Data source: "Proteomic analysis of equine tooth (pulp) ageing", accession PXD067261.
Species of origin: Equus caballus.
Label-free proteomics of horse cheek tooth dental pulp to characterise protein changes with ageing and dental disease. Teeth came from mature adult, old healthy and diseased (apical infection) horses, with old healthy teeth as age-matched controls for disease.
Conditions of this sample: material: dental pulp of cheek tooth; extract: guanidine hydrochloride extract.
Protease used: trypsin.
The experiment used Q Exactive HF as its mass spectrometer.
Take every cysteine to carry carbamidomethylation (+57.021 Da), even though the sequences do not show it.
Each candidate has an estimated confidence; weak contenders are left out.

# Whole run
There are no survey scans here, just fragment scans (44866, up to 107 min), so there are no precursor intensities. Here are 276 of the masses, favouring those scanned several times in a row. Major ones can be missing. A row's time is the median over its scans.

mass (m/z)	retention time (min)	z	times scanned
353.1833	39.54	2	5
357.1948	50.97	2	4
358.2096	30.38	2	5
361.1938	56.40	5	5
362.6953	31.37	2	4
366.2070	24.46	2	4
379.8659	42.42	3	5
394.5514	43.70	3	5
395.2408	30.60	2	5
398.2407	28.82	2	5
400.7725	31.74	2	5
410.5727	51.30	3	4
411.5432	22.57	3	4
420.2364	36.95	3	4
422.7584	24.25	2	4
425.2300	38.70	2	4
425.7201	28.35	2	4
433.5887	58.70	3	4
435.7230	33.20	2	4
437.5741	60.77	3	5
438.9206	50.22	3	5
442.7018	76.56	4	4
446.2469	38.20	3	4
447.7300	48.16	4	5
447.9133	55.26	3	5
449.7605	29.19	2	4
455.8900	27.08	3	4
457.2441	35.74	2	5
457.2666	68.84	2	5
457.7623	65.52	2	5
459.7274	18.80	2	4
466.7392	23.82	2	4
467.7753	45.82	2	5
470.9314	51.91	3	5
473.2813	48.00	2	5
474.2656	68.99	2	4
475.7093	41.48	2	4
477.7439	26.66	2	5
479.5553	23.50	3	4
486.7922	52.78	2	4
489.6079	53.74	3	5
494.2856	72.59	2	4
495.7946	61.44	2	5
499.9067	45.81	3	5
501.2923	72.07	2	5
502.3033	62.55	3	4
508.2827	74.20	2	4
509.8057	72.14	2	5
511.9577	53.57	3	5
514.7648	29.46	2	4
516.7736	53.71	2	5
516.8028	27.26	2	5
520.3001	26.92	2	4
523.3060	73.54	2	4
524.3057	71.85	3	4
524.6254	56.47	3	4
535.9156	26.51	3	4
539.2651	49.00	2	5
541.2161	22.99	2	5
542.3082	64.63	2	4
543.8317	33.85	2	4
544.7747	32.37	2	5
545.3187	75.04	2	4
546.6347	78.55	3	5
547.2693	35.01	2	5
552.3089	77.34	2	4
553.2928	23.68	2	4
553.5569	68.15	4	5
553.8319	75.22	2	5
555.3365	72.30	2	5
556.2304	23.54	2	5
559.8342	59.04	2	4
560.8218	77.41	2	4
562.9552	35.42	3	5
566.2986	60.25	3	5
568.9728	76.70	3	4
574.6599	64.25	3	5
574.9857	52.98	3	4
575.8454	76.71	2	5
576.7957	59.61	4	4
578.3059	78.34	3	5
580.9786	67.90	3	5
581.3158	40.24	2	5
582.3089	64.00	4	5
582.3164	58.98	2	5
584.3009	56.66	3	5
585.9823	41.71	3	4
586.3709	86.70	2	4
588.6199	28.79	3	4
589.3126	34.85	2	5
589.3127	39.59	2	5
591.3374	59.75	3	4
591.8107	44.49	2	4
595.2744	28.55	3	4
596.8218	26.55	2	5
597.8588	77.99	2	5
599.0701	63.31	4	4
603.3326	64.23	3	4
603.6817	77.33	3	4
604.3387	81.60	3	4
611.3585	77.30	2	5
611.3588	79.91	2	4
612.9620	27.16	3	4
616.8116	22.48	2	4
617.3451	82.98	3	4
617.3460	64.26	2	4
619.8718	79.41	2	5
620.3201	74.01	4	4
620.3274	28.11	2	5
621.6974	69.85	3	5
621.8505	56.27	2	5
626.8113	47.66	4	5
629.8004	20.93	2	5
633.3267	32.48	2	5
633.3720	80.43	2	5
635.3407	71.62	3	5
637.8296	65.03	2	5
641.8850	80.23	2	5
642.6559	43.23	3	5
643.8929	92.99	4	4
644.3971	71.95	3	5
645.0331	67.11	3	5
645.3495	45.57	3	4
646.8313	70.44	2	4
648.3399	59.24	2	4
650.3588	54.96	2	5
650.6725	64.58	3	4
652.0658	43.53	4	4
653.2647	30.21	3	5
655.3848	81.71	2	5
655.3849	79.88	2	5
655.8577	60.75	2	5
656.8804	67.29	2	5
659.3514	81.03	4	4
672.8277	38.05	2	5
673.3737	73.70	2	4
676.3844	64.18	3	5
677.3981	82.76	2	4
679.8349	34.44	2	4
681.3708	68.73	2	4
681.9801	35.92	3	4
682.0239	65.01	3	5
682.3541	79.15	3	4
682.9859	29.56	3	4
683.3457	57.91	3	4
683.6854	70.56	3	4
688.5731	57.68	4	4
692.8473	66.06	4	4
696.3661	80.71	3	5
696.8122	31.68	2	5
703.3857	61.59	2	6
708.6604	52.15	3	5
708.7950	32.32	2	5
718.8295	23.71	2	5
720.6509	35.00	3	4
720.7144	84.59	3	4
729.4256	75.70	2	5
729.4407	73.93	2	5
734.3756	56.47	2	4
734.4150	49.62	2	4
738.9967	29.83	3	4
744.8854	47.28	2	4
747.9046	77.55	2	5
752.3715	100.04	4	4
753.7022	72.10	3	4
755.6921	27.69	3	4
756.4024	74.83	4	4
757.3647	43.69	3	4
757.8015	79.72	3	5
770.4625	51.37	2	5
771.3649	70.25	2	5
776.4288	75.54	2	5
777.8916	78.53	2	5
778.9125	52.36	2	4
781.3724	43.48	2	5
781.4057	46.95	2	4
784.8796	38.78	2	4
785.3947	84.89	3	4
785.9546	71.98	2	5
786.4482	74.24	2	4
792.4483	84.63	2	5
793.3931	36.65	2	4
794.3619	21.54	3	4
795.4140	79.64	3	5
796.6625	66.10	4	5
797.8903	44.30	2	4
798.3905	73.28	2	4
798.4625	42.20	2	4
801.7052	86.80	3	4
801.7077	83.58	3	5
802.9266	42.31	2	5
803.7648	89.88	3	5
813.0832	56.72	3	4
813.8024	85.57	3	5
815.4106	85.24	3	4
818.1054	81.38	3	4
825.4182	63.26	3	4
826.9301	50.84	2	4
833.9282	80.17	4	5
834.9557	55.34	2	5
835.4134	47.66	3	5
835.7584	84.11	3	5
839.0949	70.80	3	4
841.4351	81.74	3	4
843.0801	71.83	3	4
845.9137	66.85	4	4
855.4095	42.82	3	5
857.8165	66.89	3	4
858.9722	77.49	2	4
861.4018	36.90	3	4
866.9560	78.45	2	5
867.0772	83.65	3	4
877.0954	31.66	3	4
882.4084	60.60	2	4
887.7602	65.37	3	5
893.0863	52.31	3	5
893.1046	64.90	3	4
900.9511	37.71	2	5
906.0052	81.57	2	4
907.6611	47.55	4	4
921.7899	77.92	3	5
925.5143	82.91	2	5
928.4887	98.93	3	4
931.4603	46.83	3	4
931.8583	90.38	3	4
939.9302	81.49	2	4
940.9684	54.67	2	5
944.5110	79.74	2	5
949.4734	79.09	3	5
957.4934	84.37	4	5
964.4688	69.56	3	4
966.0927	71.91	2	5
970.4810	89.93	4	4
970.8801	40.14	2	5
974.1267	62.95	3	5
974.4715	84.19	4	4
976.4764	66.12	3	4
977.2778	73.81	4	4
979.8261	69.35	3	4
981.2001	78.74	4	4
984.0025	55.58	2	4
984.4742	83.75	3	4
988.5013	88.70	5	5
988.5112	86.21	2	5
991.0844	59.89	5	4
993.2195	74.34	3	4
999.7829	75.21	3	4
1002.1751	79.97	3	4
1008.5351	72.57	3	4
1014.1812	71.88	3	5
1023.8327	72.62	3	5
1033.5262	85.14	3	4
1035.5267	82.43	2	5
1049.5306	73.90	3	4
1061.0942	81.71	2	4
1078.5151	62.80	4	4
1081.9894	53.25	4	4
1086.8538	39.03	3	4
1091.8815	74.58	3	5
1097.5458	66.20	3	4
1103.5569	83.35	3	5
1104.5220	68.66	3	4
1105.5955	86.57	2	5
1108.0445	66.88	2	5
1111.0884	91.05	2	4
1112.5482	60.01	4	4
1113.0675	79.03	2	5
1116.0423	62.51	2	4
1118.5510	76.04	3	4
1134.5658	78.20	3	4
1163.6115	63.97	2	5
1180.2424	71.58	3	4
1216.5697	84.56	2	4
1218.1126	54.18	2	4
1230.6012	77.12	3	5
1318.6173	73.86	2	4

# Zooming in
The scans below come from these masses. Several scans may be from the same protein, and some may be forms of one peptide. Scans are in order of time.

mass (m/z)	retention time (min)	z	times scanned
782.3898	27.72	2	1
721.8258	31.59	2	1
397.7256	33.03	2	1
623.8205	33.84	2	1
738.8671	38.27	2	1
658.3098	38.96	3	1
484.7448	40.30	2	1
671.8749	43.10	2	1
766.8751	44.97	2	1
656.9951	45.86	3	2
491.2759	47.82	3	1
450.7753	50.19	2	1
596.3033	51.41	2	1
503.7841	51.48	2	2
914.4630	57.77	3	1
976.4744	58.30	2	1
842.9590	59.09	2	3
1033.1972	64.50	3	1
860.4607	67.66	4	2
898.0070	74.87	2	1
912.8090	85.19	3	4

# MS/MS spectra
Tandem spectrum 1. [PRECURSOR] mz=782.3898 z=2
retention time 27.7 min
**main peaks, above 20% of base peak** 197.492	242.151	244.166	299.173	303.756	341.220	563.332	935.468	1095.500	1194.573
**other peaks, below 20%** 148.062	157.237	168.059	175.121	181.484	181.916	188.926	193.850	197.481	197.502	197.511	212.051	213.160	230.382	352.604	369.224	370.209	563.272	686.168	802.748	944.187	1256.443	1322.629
Annotated peaks: 175.12: y1 +R; 369.22: y3 +PP; 563.33: y5 +PP; 935.47: y10; 1095.50: y11 +C; 1194.57: y12 +V; 1322.63: y14 +GA; 242.15: b2 +LQ; 299.17: b3 +G; 370.21: b4 +A
Ranked matches:
* LQGAVCGGNSGPPPPR (0.99)
Source protein: C-type mannose receptor 2 (MRC2, F6SEM5)

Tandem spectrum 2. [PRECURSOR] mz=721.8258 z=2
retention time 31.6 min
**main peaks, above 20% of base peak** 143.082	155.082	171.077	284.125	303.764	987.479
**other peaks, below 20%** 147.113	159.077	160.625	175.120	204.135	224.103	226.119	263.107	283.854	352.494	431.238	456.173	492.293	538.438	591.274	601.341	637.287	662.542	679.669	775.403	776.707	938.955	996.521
Annotated peaks: 147.11: y1 +K; 204.14: y2 +G; 591.27: y6; 775.40: y8 +AL; 987.48: y10 +PD; 456.17: b5; 284.13: PGE internal
Ranked matches:
* DGPGEPDALGNSEGK (0.90)
Source protein: glutaminase (GLS, A0A9L0SIH8)

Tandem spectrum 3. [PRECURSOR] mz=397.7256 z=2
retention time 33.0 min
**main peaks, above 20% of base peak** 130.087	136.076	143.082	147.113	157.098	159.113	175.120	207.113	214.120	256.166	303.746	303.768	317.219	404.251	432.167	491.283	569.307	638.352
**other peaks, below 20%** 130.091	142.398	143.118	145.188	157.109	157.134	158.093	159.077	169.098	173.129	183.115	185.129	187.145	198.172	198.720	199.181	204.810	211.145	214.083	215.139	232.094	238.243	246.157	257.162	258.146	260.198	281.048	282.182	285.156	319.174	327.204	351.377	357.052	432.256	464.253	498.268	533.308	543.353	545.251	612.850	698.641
Annotated peaks: 147.11: y1 +K; 260.20: y2 +L; 317.22: y3 +G; 404.25: y4 +S; 491.28: y5 +S; 638.35: y6 +F; 157.10: b2 +GV; 130.09: y1-NH3; 214.08: SSG-H2O internal; 232.09: SSG internal; 258.15: SGL internal
Ranked matches:
* GVFSSGLK (0.99)
Source protein: Succinate--CoA ligase [GDP-forming] subunit beta, mitochondrial (SUCLG2, A0A9L0T0C5)
Likely co-fragmented peptide: RCDIITISGR (3+), giving 175.12: y1; 319.17: y3; 432.17: b3; 432.26: y4; 533.31: y5; 545.25: b4

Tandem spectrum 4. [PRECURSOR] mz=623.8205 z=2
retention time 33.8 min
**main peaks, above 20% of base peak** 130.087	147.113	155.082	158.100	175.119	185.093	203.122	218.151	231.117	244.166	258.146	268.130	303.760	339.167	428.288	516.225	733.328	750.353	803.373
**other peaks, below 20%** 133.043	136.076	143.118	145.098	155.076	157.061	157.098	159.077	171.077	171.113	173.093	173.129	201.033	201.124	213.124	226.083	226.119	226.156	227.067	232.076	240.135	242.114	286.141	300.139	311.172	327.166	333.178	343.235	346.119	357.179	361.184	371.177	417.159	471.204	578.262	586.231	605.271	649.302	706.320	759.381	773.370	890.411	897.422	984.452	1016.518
Annotated peaks: 147.11: y1 +K; 244.17: y2 +P; 343.24: y3 +V; 759.38: y7; 1016.52: y10 +SAV; 231.12: b2 +MV; 130.09: y1-NH3; 226.16: y2-H2O; 300.14: b3-H2O; 371.18: b4-H2O; 203.12: a2; 240.14: VSA-H2O internal; 258.15: VSA internal; 311.17: NVP internal; 346.12: CAN internal; 417.16: ACAN internal; 133.04: C(cam) immonium
Ranked matches:
* MVSAVACANVPK (0.90)
Source protein: Methylcrotonoyl-CoA carboxylase beta chain, mitochondrial (MCCC2, A0A5F5Q004)

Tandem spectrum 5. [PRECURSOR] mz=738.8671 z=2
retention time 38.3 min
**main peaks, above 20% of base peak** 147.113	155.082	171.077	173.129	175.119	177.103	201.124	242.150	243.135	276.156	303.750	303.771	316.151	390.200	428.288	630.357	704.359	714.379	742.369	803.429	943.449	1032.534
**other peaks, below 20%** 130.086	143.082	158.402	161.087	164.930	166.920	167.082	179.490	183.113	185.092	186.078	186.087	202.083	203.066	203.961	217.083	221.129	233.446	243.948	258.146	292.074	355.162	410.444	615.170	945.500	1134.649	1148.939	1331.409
Annotated peaks: 147.11: y1 +K; 276.16: y2 +E; 390.20: y3 +N; 704.36: y6 +SNL; 803.43: y7 +V; 1032.53: y9 +TQ; 203.07: b2 +SD; 316.15: b3 +L; 130.09: y1-NH3; 258.15: y2-H2O
Ranked matches:
* SDLETQVSNLNEK (0.99)
Source protein: Uveal autoantigen with coiled-coil domains and ankyrin repeats (UACA, F6YJC7)

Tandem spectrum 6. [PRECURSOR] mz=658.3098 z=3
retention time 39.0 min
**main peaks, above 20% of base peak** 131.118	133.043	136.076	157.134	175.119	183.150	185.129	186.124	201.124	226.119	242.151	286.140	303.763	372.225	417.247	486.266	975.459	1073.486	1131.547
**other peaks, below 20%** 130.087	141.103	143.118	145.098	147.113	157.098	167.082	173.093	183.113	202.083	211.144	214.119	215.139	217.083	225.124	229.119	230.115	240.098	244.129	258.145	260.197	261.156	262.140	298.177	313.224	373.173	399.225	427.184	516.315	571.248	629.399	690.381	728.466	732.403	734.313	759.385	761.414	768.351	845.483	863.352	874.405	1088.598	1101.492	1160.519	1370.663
Annotated peaks: 147.11: y1 +K; 262.14: y2 +D; 571.25: y5 +HGD; 734.31: y6 +Y; 863.35: y7 +E; 1073.49: y9 +PI; 1160.52: y10 +S; 1370.66: y12 +PL; 242.15: b2 +IQ; 130.09: y1-NH3; 244.13: y2-H2O; 225.12: b2-NH3; 133.04: C(cam) immonium; 136.08: Y immonium
Ranked matches:
* IQSNCPLSPIEYHGDDK (0.99)
Source protein: von Willebrand factor A domain-containing protein 5A (VWA5A, F6TSA1)

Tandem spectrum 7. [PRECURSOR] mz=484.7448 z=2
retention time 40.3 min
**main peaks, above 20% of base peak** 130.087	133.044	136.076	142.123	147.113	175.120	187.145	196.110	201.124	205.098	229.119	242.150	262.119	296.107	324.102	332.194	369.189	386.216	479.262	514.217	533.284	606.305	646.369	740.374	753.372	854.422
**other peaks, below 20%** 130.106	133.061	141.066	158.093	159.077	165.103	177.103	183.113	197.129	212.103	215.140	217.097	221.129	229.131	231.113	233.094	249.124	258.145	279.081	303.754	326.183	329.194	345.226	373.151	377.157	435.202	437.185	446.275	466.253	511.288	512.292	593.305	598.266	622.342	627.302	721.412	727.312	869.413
Annotated peaks: 147.11: y1 +K; 332.19: y3 +GQ; 479.26: y4 +F; 593.31: y5 +N; 740.37: y6 +F; 869.41: y7 +E; 229.12: b2 +VE; 130.09: y1-NH3; 258.15: y2-NH3; 201.12: a2
Ranked matches:
* VEFNFGQK (0.99)
Source protein: Heterogeneous nuclear ribonucleoprotein U (HNRNPU, A0A9L0RMH2)

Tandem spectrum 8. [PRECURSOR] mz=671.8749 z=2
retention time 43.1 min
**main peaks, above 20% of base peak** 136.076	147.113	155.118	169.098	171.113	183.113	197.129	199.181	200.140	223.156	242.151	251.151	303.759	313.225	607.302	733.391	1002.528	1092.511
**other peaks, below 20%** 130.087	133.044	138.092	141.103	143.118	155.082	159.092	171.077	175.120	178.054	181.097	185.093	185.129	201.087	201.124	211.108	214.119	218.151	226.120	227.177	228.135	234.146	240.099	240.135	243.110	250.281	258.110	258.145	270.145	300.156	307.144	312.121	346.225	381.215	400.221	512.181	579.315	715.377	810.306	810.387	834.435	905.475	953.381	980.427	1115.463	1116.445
Annotated peaks: 147.11: y1 +K; 381.22: y3 +SF; 579.32: y5 +PT; 733.39: y7 +PG; 834.44: y8 +T; 905.48: y9 +A; 1002.53: y10 +P; 171.11: b2 +LG; 242.15: b3 +A; 130.09: y1-NH3; 715.38: y7-H2O; 143.12: a2; 228.14: GAV internal; 270.15: PAT internal
Ranked matches:
* LGAVPATPGPTSFK (0.99)
Source protein: Zinc finger protein 512 (ZNF512, A0A3Q2H6B7)

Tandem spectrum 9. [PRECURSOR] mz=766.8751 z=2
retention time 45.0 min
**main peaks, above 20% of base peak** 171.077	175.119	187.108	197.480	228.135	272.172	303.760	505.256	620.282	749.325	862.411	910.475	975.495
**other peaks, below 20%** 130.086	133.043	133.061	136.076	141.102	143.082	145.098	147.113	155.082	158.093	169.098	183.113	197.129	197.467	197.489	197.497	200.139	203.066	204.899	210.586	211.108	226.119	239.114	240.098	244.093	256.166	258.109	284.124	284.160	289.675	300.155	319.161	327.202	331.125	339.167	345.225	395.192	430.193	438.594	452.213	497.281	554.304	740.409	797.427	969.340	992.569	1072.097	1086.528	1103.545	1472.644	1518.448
Annotated peaks: 175.12: y1 +R; 345.23: y3 +GI; 505.26: y4 +C; 620.28: y5 +D; 749.33: y6 +E; 862.41: y7 +L; 975.50: y8 +L; 1103.55: y9 +Q; 187.11: b2 +VS; 430.19: b4 +DQ; 158.09: y1-NH3; 1086.53: y9-NH3; 169.10: b2-H2O; 284.12: b3-H2O; 203.07: SD internal; 244.09: DQ internal; 331.13: SDQ internal; 133.04: C(cam) immonium
Ranked matches:
* VSDQQLLEDCGIR (0.99)
Source protein: NAD(+) hydrolase SARM1 (SARM1, A0A3Q2IMC8)

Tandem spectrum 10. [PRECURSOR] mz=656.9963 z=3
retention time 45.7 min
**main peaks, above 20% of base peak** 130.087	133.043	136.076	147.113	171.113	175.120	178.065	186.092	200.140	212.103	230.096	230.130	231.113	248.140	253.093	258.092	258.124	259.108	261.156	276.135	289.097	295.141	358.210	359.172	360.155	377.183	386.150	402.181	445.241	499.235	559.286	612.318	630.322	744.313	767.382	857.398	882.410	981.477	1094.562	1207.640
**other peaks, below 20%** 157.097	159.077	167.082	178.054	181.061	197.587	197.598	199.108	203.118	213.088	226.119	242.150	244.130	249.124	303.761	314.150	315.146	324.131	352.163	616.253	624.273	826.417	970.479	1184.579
Annotated peaks: 147.11: y1 +K; 261.16: y2 +N; 358.21: y3 +P; 445.24: y4 +S; 559.29: y5 +N; 630.32: y6 +A; 767.38: y7 +H; 882.41: y8 +D; 981.48: y9 +V; 1094.56: y10 +L; 1207.64: y11 +L; 276.14: b2 +QF; 377.18: b3 +T; 130.09: y1-NH3; 244.13: y2-NH3; 612.32: y6-H2O; 258.12: b2-H2O; 259.11: b2-NH3; 359.17: b3-H2O; 360.16: b3-NH3; 616.25: b5-H2O; 744.31: b6-H2O; 857.40: b7-H2O; 970.48: b8-H2O; 1184.58: b10-H2O; 248.14: a2; 171.11: TP-CO internal; 199.11: TP internal; 212.10: PN internal; 230.10: PC-CO internal; 231.11: FT-H2O internal; 242.15: QL internal; 249.12: FT internal; 253.09: DH internal; 258.09: PC internal; 289.10: CQ internal; 324.13: DHA internal; 352.16: VDH internal; 386.15: PCQ internal; 402.18: CQL internal; 499.24: PCQL internal; 133.04: C(cam) immonium
Ranked matches:
* QFTPCQLLVDHANSPNK (0.99)
Source protein: Trifunctional enzyme subunit alpha, mitochondrial (HADHA, A0A9L0R7T0)

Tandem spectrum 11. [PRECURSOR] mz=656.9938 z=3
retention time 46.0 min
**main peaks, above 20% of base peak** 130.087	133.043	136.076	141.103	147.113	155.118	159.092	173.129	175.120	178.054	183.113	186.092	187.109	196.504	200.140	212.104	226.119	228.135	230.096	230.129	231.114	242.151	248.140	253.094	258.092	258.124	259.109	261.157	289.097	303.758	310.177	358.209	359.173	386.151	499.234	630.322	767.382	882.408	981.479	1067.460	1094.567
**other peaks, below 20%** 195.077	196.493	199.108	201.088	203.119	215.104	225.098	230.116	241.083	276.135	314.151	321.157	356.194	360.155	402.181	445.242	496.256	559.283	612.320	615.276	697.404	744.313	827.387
The same precursor as scan 10 and at about the same time. Shared peaks include scan 10's y3, y4, y5, y6, y7, y8, y9 and y10.
Annotated peaks: 147.11: y1 +K; 261.16: y2 +N; 358.21: y3 +P; 445.24: y4 +S; 559.28: y5 +N; 630.32: y6 +A; 767.38: y7 +H; 882.41: y8 +D; 981.48: y9 +V; 1094.57: y10 +L; 276.14: b2 +QF; 130.09: y1-NH3; 258.12: b2-H2O; 259.11: b2-NH3; 359.17: b3-H2O; 360.16: b3-NH3; 744.31: b6-H2O; 248.14: a2; 386.15: PCQ internal; 402.18: CQL internal; 499.23: PCQL internal; 612.32: PCQLL internal; 133.04: C(cam) immonium
Ranked matches:
* QFTPCQLLVDHANSPNK (0.99)
Source protein: Trifunctional enzyme subunit alpha, mitochondrial (HADHA, A0A9L0R7T0)

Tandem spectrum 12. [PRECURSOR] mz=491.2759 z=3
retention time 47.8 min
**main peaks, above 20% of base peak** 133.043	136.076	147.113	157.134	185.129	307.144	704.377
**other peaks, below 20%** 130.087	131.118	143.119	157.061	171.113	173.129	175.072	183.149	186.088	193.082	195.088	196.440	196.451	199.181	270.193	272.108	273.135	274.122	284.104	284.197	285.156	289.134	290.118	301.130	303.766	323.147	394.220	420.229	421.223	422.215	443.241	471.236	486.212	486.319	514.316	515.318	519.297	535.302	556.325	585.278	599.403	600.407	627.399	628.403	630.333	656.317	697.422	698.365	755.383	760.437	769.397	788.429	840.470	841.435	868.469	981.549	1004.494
Annotated peaks: 147.11: y1 +K; 307.14: y2 +C; 420.23: y3 +L; 519.30: y4 +V; 704.38: y6 +GQ; 841.44: y7 +H; 421.22: y7 2+; 1004.49: y8 +Y; 185.13: b2 +AL; 130.09: y1-NH3; 289.13: y2-H2O; 290.12: y2-NH3; 630.33: y5-NH3; 157.13: a2; 143.12: IG-CO internal; 171.11: IG internal; 186.09: GQ internal; 195.09: HG internal; 273.14: YH-CO internal; 274.12: LC internal; 284.20: LIG internal; 285.16: GQV internal; 301.13: YH internal; 323.15: HGQ internal; 422.22: HGQV internal; 471.24: GLYH internal; 486.21: YHGQ internal; 133.04: C(cam) immonium; 136.08: Y immonium
Ranked matches:
* ALIGLYHGQVLCK (0.99)
Source protein: Trifunctional enzyme subunit alpha, mitochondrial (HADHA, A0A9L0R7T0)

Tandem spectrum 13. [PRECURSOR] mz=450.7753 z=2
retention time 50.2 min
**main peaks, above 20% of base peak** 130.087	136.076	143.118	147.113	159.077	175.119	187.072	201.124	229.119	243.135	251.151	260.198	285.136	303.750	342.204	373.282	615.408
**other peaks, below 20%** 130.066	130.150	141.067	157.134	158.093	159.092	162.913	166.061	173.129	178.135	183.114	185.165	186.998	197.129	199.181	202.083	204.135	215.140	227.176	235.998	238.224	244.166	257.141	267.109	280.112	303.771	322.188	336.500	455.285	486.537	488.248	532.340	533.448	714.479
Annotated peaks: 147.11: y1 +K; 260.20: y2 +I; 373.28: y3 +L; 615.41: y5 +EI; 714.48: y6 +V; 187.07: b2 +DA; 130.09: y1-NH3; 159.08: a2; 342.20: VEI internal; 455.29: VEIL internal
Ranked matches:
* DAVEILIK (0.98)
Source protein: Uveal autoantigen with coiled-coil domains and ankyrin repeats (UACA, F6YJC7)

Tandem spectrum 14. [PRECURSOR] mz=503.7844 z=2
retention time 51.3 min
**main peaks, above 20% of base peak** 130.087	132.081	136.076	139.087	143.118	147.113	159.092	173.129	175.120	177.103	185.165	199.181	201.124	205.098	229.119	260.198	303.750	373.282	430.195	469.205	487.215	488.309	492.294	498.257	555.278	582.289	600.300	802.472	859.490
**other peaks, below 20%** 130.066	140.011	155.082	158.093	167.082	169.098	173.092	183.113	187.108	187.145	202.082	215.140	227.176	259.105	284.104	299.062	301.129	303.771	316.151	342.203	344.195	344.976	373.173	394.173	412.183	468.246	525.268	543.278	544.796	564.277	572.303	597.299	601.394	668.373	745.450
Annotated peaks: 147.11: y1 +K; 260.20: y2 +L; 373.28: y3 +L; 488.31: y4 +D; 601.39: y5 +L; 745.45: y7 +GS; 802.47: y8 +G; 859.49: y9 +G; 205.10: b2 +FG; 130.09: y1-NH3; 301.13: b4-H2O; 177.10: a2; 202.08: GGS internal; 259.11: GGGS internal; 316.15: SLD internal; 342.20: LDL internal; 373.17: GSLD internal
Ranked matches:
* FGGGSLDLLK (0.99)
Source protein: Trifunctional enzyme subunit alpha, mitochondrial (HADHA, A0A9L0R7T0)

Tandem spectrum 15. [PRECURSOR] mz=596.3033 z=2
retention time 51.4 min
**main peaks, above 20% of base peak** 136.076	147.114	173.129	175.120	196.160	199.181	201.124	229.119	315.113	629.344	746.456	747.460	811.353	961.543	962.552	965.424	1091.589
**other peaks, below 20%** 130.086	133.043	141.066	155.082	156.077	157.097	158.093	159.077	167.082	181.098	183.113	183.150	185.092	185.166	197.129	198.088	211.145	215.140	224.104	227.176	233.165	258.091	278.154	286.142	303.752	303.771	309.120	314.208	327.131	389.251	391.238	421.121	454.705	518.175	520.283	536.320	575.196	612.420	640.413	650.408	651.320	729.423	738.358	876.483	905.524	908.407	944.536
Annotated peaks: 147.11: y1 +K; 278.15: y2 +M; 391.24: y3 +I; 520.28: y4 +E; 651.32: y5 +M; 811.35: y6 +C; 908.41: y7 +P; 454.71: y7 2+; 965.42: y8 +G; 227.18: b2 +LL; 130.09: y1-NH3; 199.18: a2; 315.11: GPC internal; 421.12: CME internal; 518.18: PCME internal; 133.04: C(cam) immonium
Ranked matches:
* LLGPCMEIMK (0.99)
Source protein: Protein kinase cAMP-dependent type II regulatory subunit beta (PRKAR2B, A0A9L0TB81)

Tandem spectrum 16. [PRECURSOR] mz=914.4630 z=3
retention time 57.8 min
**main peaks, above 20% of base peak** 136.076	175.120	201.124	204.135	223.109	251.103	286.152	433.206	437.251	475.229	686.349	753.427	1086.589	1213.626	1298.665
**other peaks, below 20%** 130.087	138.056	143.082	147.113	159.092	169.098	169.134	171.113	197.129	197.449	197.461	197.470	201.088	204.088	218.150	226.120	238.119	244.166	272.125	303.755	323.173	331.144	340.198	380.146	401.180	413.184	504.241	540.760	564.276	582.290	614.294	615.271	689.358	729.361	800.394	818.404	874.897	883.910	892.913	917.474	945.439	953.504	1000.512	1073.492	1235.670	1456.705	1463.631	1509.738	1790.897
Annotated peaks: 147.11: y1 +K; 204.14: y2 +G; 433.21: y5 +GGD; 504.24: y6 +A; 945.44: y10; 1298.67: y27 2+; 818.40: b9; 917.47: b10 +V; 130.09: y1-NH3; 614.29: y7-H2O; 615.27: y7-NH3; 582.29: b7-H2O; 729.36: b8-H2O; 800.39: b9-H2O; 1000.51: b11-H2O
Ranked matches:
* SGGPTSLFAVTVAPPGARQ[Deamidated]GQQQAGGDGK with an M+1 precursor (0.65)
* SGGPTSLFAVTVAPPGARQGQQQAGGDGK with an M+2 precursor (0.15)
* SGGPTSLFAVTVAPPGARQGQQ[Deamidated]QAGGDGK with an M+1 precursor (0.05)
* SGGPTSLFAVTVAPPGARQGQ[Deamidated]QQAGGDGK with an M+1 precursor (0.05)
Source protein: Heterogeneous nuclear ribonucleoprotein U (HNRNPU, A0A9L0RMH2)

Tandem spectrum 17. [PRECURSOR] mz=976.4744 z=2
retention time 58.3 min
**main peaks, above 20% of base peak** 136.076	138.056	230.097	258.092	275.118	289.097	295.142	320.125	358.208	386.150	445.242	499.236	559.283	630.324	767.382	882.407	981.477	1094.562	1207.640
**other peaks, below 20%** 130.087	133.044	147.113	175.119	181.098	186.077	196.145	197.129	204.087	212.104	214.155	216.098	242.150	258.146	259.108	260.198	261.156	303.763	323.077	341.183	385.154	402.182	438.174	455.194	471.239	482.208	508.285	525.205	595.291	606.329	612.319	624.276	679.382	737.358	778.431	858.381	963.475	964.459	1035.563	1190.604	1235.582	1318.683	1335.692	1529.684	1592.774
Relative to scan 11, this peptide measures about 17.03 Da lighter. Shared peaks include scan 11's y3, y4, y5, y6, y7, y8, y9 and y10. Moved by the same mass: that scan's b2 to 259.11.
Annotated peaks: 147.11: y1 +K; 261.16: y2 +N; 358.21: y3 +P; 445.24: y4 +S; 559.28: y5 +N; 630.32: y6 +A; 767.38: y7 +H; 882.41: y8 +D; 981.48: y9 +V; 1094.56: y10 +L; 1207.64: y11 +L; 1335.69: y12 +Q; 1592.77: y14 +PC; 259.11: b2 +[Gln->pyro-Glu]-QF; 858.38: b7; 130.09: y1-NH3; 341.18: y3-NH3; 963.48: y9-H2O; 964.46: y9-NH3; 1318.68: y12-NH3; 386.15: PCQ internal; 402.18: CQL internal; 438.17: DHAN internal; 499.24: PCQL internal; 612.32: PCQLL internal; 133.04: C(cam) immonium
Ranked matches:
* [Gln->pyro-Glu]-QFTPCQLLVDHANSPNK (0.99)
Source protein: Trifunctional enzyme subunit alpha, mitochondrial (HADHA, A0A9L0R7T0)

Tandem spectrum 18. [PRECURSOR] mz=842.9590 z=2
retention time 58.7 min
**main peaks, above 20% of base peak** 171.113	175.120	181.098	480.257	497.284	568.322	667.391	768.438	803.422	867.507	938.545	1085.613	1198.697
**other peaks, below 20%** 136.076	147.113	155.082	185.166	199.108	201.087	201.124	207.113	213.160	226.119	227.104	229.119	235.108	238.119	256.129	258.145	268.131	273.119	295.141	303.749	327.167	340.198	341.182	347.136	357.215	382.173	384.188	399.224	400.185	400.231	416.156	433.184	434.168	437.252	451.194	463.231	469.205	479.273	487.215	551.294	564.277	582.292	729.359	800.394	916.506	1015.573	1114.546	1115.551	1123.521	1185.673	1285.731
Annotated peaks: 175.12: y1 +R; 400.23: y4 +PGA; 497.28: y5 +P; 568.32: y6 +A; 667.39: y7 +V; 768.44: y8 +T; 867.51: y9 +V; 938.55: y10 +A; 1085.61: y11 +F; 1198.70: y12 +L; 1285.73: y13 +S; 400.19: b5; 487.22: b6 +S; 480.26: y5-NH3; 551.29: y6-NH3; 382.17: b5-H2O; 469.21: b6-H2O; 582.29: b7-H2O; 729.36: b8-H2O; 800.39: b9-H2O; 155.08: GP internal; 171.11: AV internal; 181.10: PT-H2O internal; 199.11: PT internal; 201.12: SL internal; 226.12: PGA internal; 238.12: GPT-H2O internal; 256.13: GPT internal; 399.22: PTSL internal
Ranked matches:
* SGGPTSLFAVTVAPPGAR (0.99)
Source protein: Heterogeneous nuclear ribonucleoprotein U (HNRNPU, A0A9L0RMH2)

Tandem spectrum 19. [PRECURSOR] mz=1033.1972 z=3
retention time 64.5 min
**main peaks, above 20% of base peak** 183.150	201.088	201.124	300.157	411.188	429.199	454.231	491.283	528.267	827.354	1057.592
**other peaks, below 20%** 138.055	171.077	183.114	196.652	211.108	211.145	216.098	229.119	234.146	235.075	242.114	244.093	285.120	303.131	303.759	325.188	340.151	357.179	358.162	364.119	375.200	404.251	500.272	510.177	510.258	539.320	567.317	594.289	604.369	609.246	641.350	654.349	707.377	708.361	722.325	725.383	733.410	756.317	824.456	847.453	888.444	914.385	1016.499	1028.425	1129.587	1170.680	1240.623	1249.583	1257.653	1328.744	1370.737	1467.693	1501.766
Annotated peaks: 234.15: y2 +SK; 404.25: y4 +AV; 491.28: y5 +S; 604.37: y6 +I; 733.41: y7 +E; 847.45: y8 +N; 1057.59: y10 +PI; 1170.68: y11 +L; 1328.74: y13 +SA; 229.12: b2 +EV; 358.16: b3 +E; 429.20: b4 +A; 528.27: b5 +V; 641.35: b6 +I; 1249.58: b11; 1467.69: b13 +FA; 211.11: b2-H2O; 340.15: b3-H2O; 411.19: b4-H2O; 510.26: b5-H2O; 201.12: a2; 500.27: a5; 183.15: IP-CO internal; 201.09: EA internal; 211.15: IP internal; 216.10: NT internal; 244.09: NE internal; 285.12: SNT-H2O internal; 300.16: VEA internal; 303.13: SNT internal; 325.19: PIN internal; 357.18: INE internal; 454.23: PINE internal; 510.18: PDHC internal; 567.32: PINEI internal; 609.25: PDHCV internal; 654.35: PINEIS internal; 756.32: PDHCVF internal
Ranked matches:
* EVEAVIPDHCVFASNTSALPINEISAVSK (0.99)
Source protein: Trifunctional enzyme subunit alpha, mitochondrial (HADHA, A0A9L0R7T0)

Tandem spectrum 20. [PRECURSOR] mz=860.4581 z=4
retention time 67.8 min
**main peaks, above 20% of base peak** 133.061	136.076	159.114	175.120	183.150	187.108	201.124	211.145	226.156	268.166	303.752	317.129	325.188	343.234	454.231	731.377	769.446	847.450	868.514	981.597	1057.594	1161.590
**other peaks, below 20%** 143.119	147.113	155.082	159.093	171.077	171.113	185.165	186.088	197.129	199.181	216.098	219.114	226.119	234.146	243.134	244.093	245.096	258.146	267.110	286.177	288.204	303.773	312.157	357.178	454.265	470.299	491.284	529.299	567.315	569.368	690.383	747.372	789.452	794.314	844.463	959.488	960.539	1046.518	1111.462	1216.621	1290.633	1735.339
Annotated peaks: 147.11: y1 +K; 234.15: y2 +S; 491.28: y5 +SAV; 847.45: y8 +NEI; 960.54: y9 +I; 1057.59: y10 +P; 529.30: y10 2+; 470.30: b4; 569.37: b5 +V; 769.45: b7 +EA; 868.51: b8 +V; 981.60: b9 +I; 185.17: a2; 258.15: SAV internal; 325.19: PIN internal; 357.18: INE internal; 454.23: PINE internal; 567.32: PINEI internal
Ranked matches:
* VLKEVEAVIPDHCVFASNTSALPINEISAVSK with an M+1 precursor (0.80)
* VLKEVEAVIPDHCVFASN[Deamidated]TSALPINEISAVSK (0.10)
Source protein: Trifunctional enzyme subunit alpha, mitochondrial (HADHA, A0A9L0R7T0)

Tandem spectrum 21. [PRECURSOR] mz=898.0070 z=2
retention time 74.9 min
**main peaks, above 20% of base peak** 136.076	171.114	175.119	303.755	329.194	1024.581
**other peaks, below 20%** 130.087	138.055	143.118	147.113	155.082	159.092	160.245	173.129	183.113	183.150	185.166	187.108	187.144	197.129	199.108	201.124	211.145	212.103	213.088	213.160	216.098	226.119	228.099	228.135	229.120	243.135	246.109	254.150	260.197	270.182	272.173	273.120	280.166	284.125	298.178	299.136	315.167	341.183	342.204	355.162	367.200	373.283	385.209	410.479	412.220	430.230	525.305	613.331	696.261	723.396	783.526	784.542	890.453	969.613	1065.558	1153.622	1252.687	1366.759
Annotated peaks: 175.12: y1 +R; 329.19: y3 +PG; 1024.58: y10; 1153.62: y11 +E; 1252.69: y12 +V; 246.11: b3 +SGT; 430.23: b5 +LA; 228.10: b3-H2O; 341.18: b4-H2O; 412.22: b5-H2O; 525.31: b6-H2O; 143.12: VA-CO internal; 155.08: PG internal; 171.11: VA internal; 173.13: SL-CO internal; 183.11: SL-H2O internal; 183.15: PL-CO internal; 185.17: LV-CO internal; 201.12: SL internal; 211.15: PL internal; 213.09: DP internal; 213.16: LV internal; 229.12: VE internal; 342.20: LVE internal
Ranked matches:
* SGTLALVEPLVASLDPGR (0.90)
Source protein: NAD(+) hydrolase SARM1 (SARM1, A0A3Q2IMC8)

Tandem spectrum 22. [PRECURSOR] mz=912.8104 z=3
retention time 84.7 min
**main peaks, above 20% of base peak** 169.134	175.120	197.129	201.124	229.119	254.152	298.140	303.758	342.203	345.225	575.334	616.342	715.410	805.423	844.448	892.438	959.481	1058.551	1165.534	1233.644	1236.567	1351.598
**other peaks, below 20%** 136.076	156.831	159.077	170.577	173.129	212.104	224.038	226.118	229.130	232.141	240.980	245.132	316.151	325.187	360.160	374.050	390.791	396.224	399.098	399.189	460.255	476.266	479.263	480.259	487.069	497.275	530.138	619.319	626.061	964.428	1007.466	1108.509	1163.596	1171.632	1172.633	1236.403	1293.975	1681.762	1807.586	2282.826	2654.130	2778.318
Annotated peaks: 175.12: y1 +R; 345.23: y3 +VA; 460.26: y4 +D; 616.34: y6 +GV; 715.41: y7 +V; 844.45: y8 +E; 959.48: y9 +D; 1058.55: y10 +V; 1171.63: y11 +L; 229.12: b2 +LD; 316.15: b3 +S; 229.13: y2-NH3; 298.14: b3-H2O; 201.12: a2; 254.15: PVG internal; 325.19: PVGA internal; 396.22: PVGAA internal; 497.28: PVGAAT internal; 1172.63: y11 M+1
Ranked matches:
* LDSLTTSFGFPVGAATLVDEVGVDVAR (0.90)
Source protein: Trifunctional enzyme subunit alpha, mitochondrial (HADHA, A0A9L0R7T0)

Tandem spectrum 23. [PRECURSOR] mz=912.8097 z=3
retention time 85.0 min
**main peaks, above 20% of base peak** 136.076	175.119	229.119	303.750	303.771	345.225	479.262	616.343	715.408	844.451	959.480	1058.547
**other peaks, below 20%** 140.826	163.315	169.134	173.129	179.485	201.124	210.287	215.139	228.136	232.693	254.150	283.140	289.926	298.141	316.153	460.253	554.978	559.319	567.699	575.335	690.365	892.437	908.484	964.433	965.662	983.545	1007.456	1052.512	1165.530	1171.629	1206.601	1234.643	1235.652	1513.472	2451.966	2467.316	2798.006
The same precursor as scan 22 and at about the same time. Shared peaks include that scan's y3, y4, y6, y7, y8, y9, y10 and y11.
Annotated peaks: 175.12: y1 +R; 345.23: y3 +VA; 460.25: y4 +D; 559.32: y5 +V; 616.34: y6 +G; 715.41: y7 +V; 844.45: y8 +E; 959.48: y9 +D; 1058.55: y10 +V; 1171.63: y11 +L; 229.12: b2 +LD; 316.15: b3 +S; 298.14: b3-H2O; 201.12: a2; 215.14: LT internal; 228.14: VGA internal; 254.15: PVG internal
Ranked matches:
* LDSLTTSFGFPVGAATLVDEVGVDVAR (0.90)
Source protein: Trifunctional enzyme subunit alpha, mitochondrial (HADHA, A0A9L0R7T0)

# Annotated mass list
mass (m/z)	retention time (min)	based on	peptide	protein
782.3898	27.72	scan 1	LQGAVCGGNSGPPPPR	MRC2
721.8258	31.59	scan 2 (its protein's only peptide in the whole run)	DGPGEPDALGNSEGK	GLS (rests on one peptide)
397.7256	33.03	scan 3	GVFSSGLK	SUCLG2
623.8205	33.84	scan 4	MVSAVACANVPK	MCCC2
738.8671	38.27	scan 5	SDLETQVSNLNEK	UACA
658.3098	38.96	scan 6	IQSNCPLSPIEYHGDDK	VWA5A
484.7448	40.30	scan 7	VEFNFGQK	HNRNPU
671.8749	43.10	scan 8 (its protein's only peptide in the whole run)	LGAVPATPGPTSFK	ZNF512 (rests on one peptide)
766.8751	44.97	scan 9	VSDQQLLEDCGIR	SARM1
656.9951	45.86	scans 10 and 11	QFTPCQLLVDHANSPNK	HADHA
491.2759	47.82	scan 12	ALIGLYHGQVLCK	HADHA
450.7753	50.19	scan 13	DAVEILIK	UACA
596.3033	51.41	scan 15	LLGPCMEIMK	PRKAR2B
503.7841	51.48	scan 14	FGGGSLDLLK	HADHA
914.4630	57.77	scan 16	SGGPTSLFAVTVAPPGARQ[Deamidated]GQQQAGGDGK with an M+1 precursor (uncertain)	HNRNPU
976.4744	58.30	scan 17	[Gln->pyro-Glu]-QFTPCQLLVDHANSPNK	HADHA
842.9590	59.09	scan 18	SGGPTSLFAVTVAPPGAR	HNRNPU
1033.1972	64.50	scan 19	EVEAVIPDHCVFASNTSALPINEISAVSK	HADHA
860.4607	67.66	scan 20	VLKEVEAVIPDHCVFASNTSALPINEISAVSK with an M+1 precursor (uncertain)	HADHA
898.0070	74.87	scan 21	SGTLALVEPLVASLDPGR	SARM1
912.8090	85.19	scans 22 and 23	LDSLTTSFGFPVGAATLVDEVGVDVAR	HADHA

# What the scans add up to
- Scans 5 and 13: 2 peptides of Uveal autoantigen with coiled-coil domains and ankyrin repeats (UACA, F6YJC7). These scans cover residues 214-221 and 1223-1235 of its 1405 residues.
- Scans 7, 16 and 18: 3 peptides of Heterogeneous nuclear ribonucleoprotein U (HNRNPU, A0A9L0RMH2). These scans cover residues 187-215 and 436-443 of its 806 residues.
- Scans 9 and 21: 2 peptides of NAD(+) hydrolase SARM1 (SARM1, A0A3Q2IMC8). These scans cover residues 442-459 and 670-682 of its 876 residues.
- Scans 10, 11, 12, 14, 17, 19, 20, 22 and 23: 6 peptides of Trifunctional enzyme subunit alpha, mitochondrial (HADHA, A0A9L0R7T0). These scans cover residues 323-335, 443-474, 556-582, 596-605 and 728-744 of its 748 residues.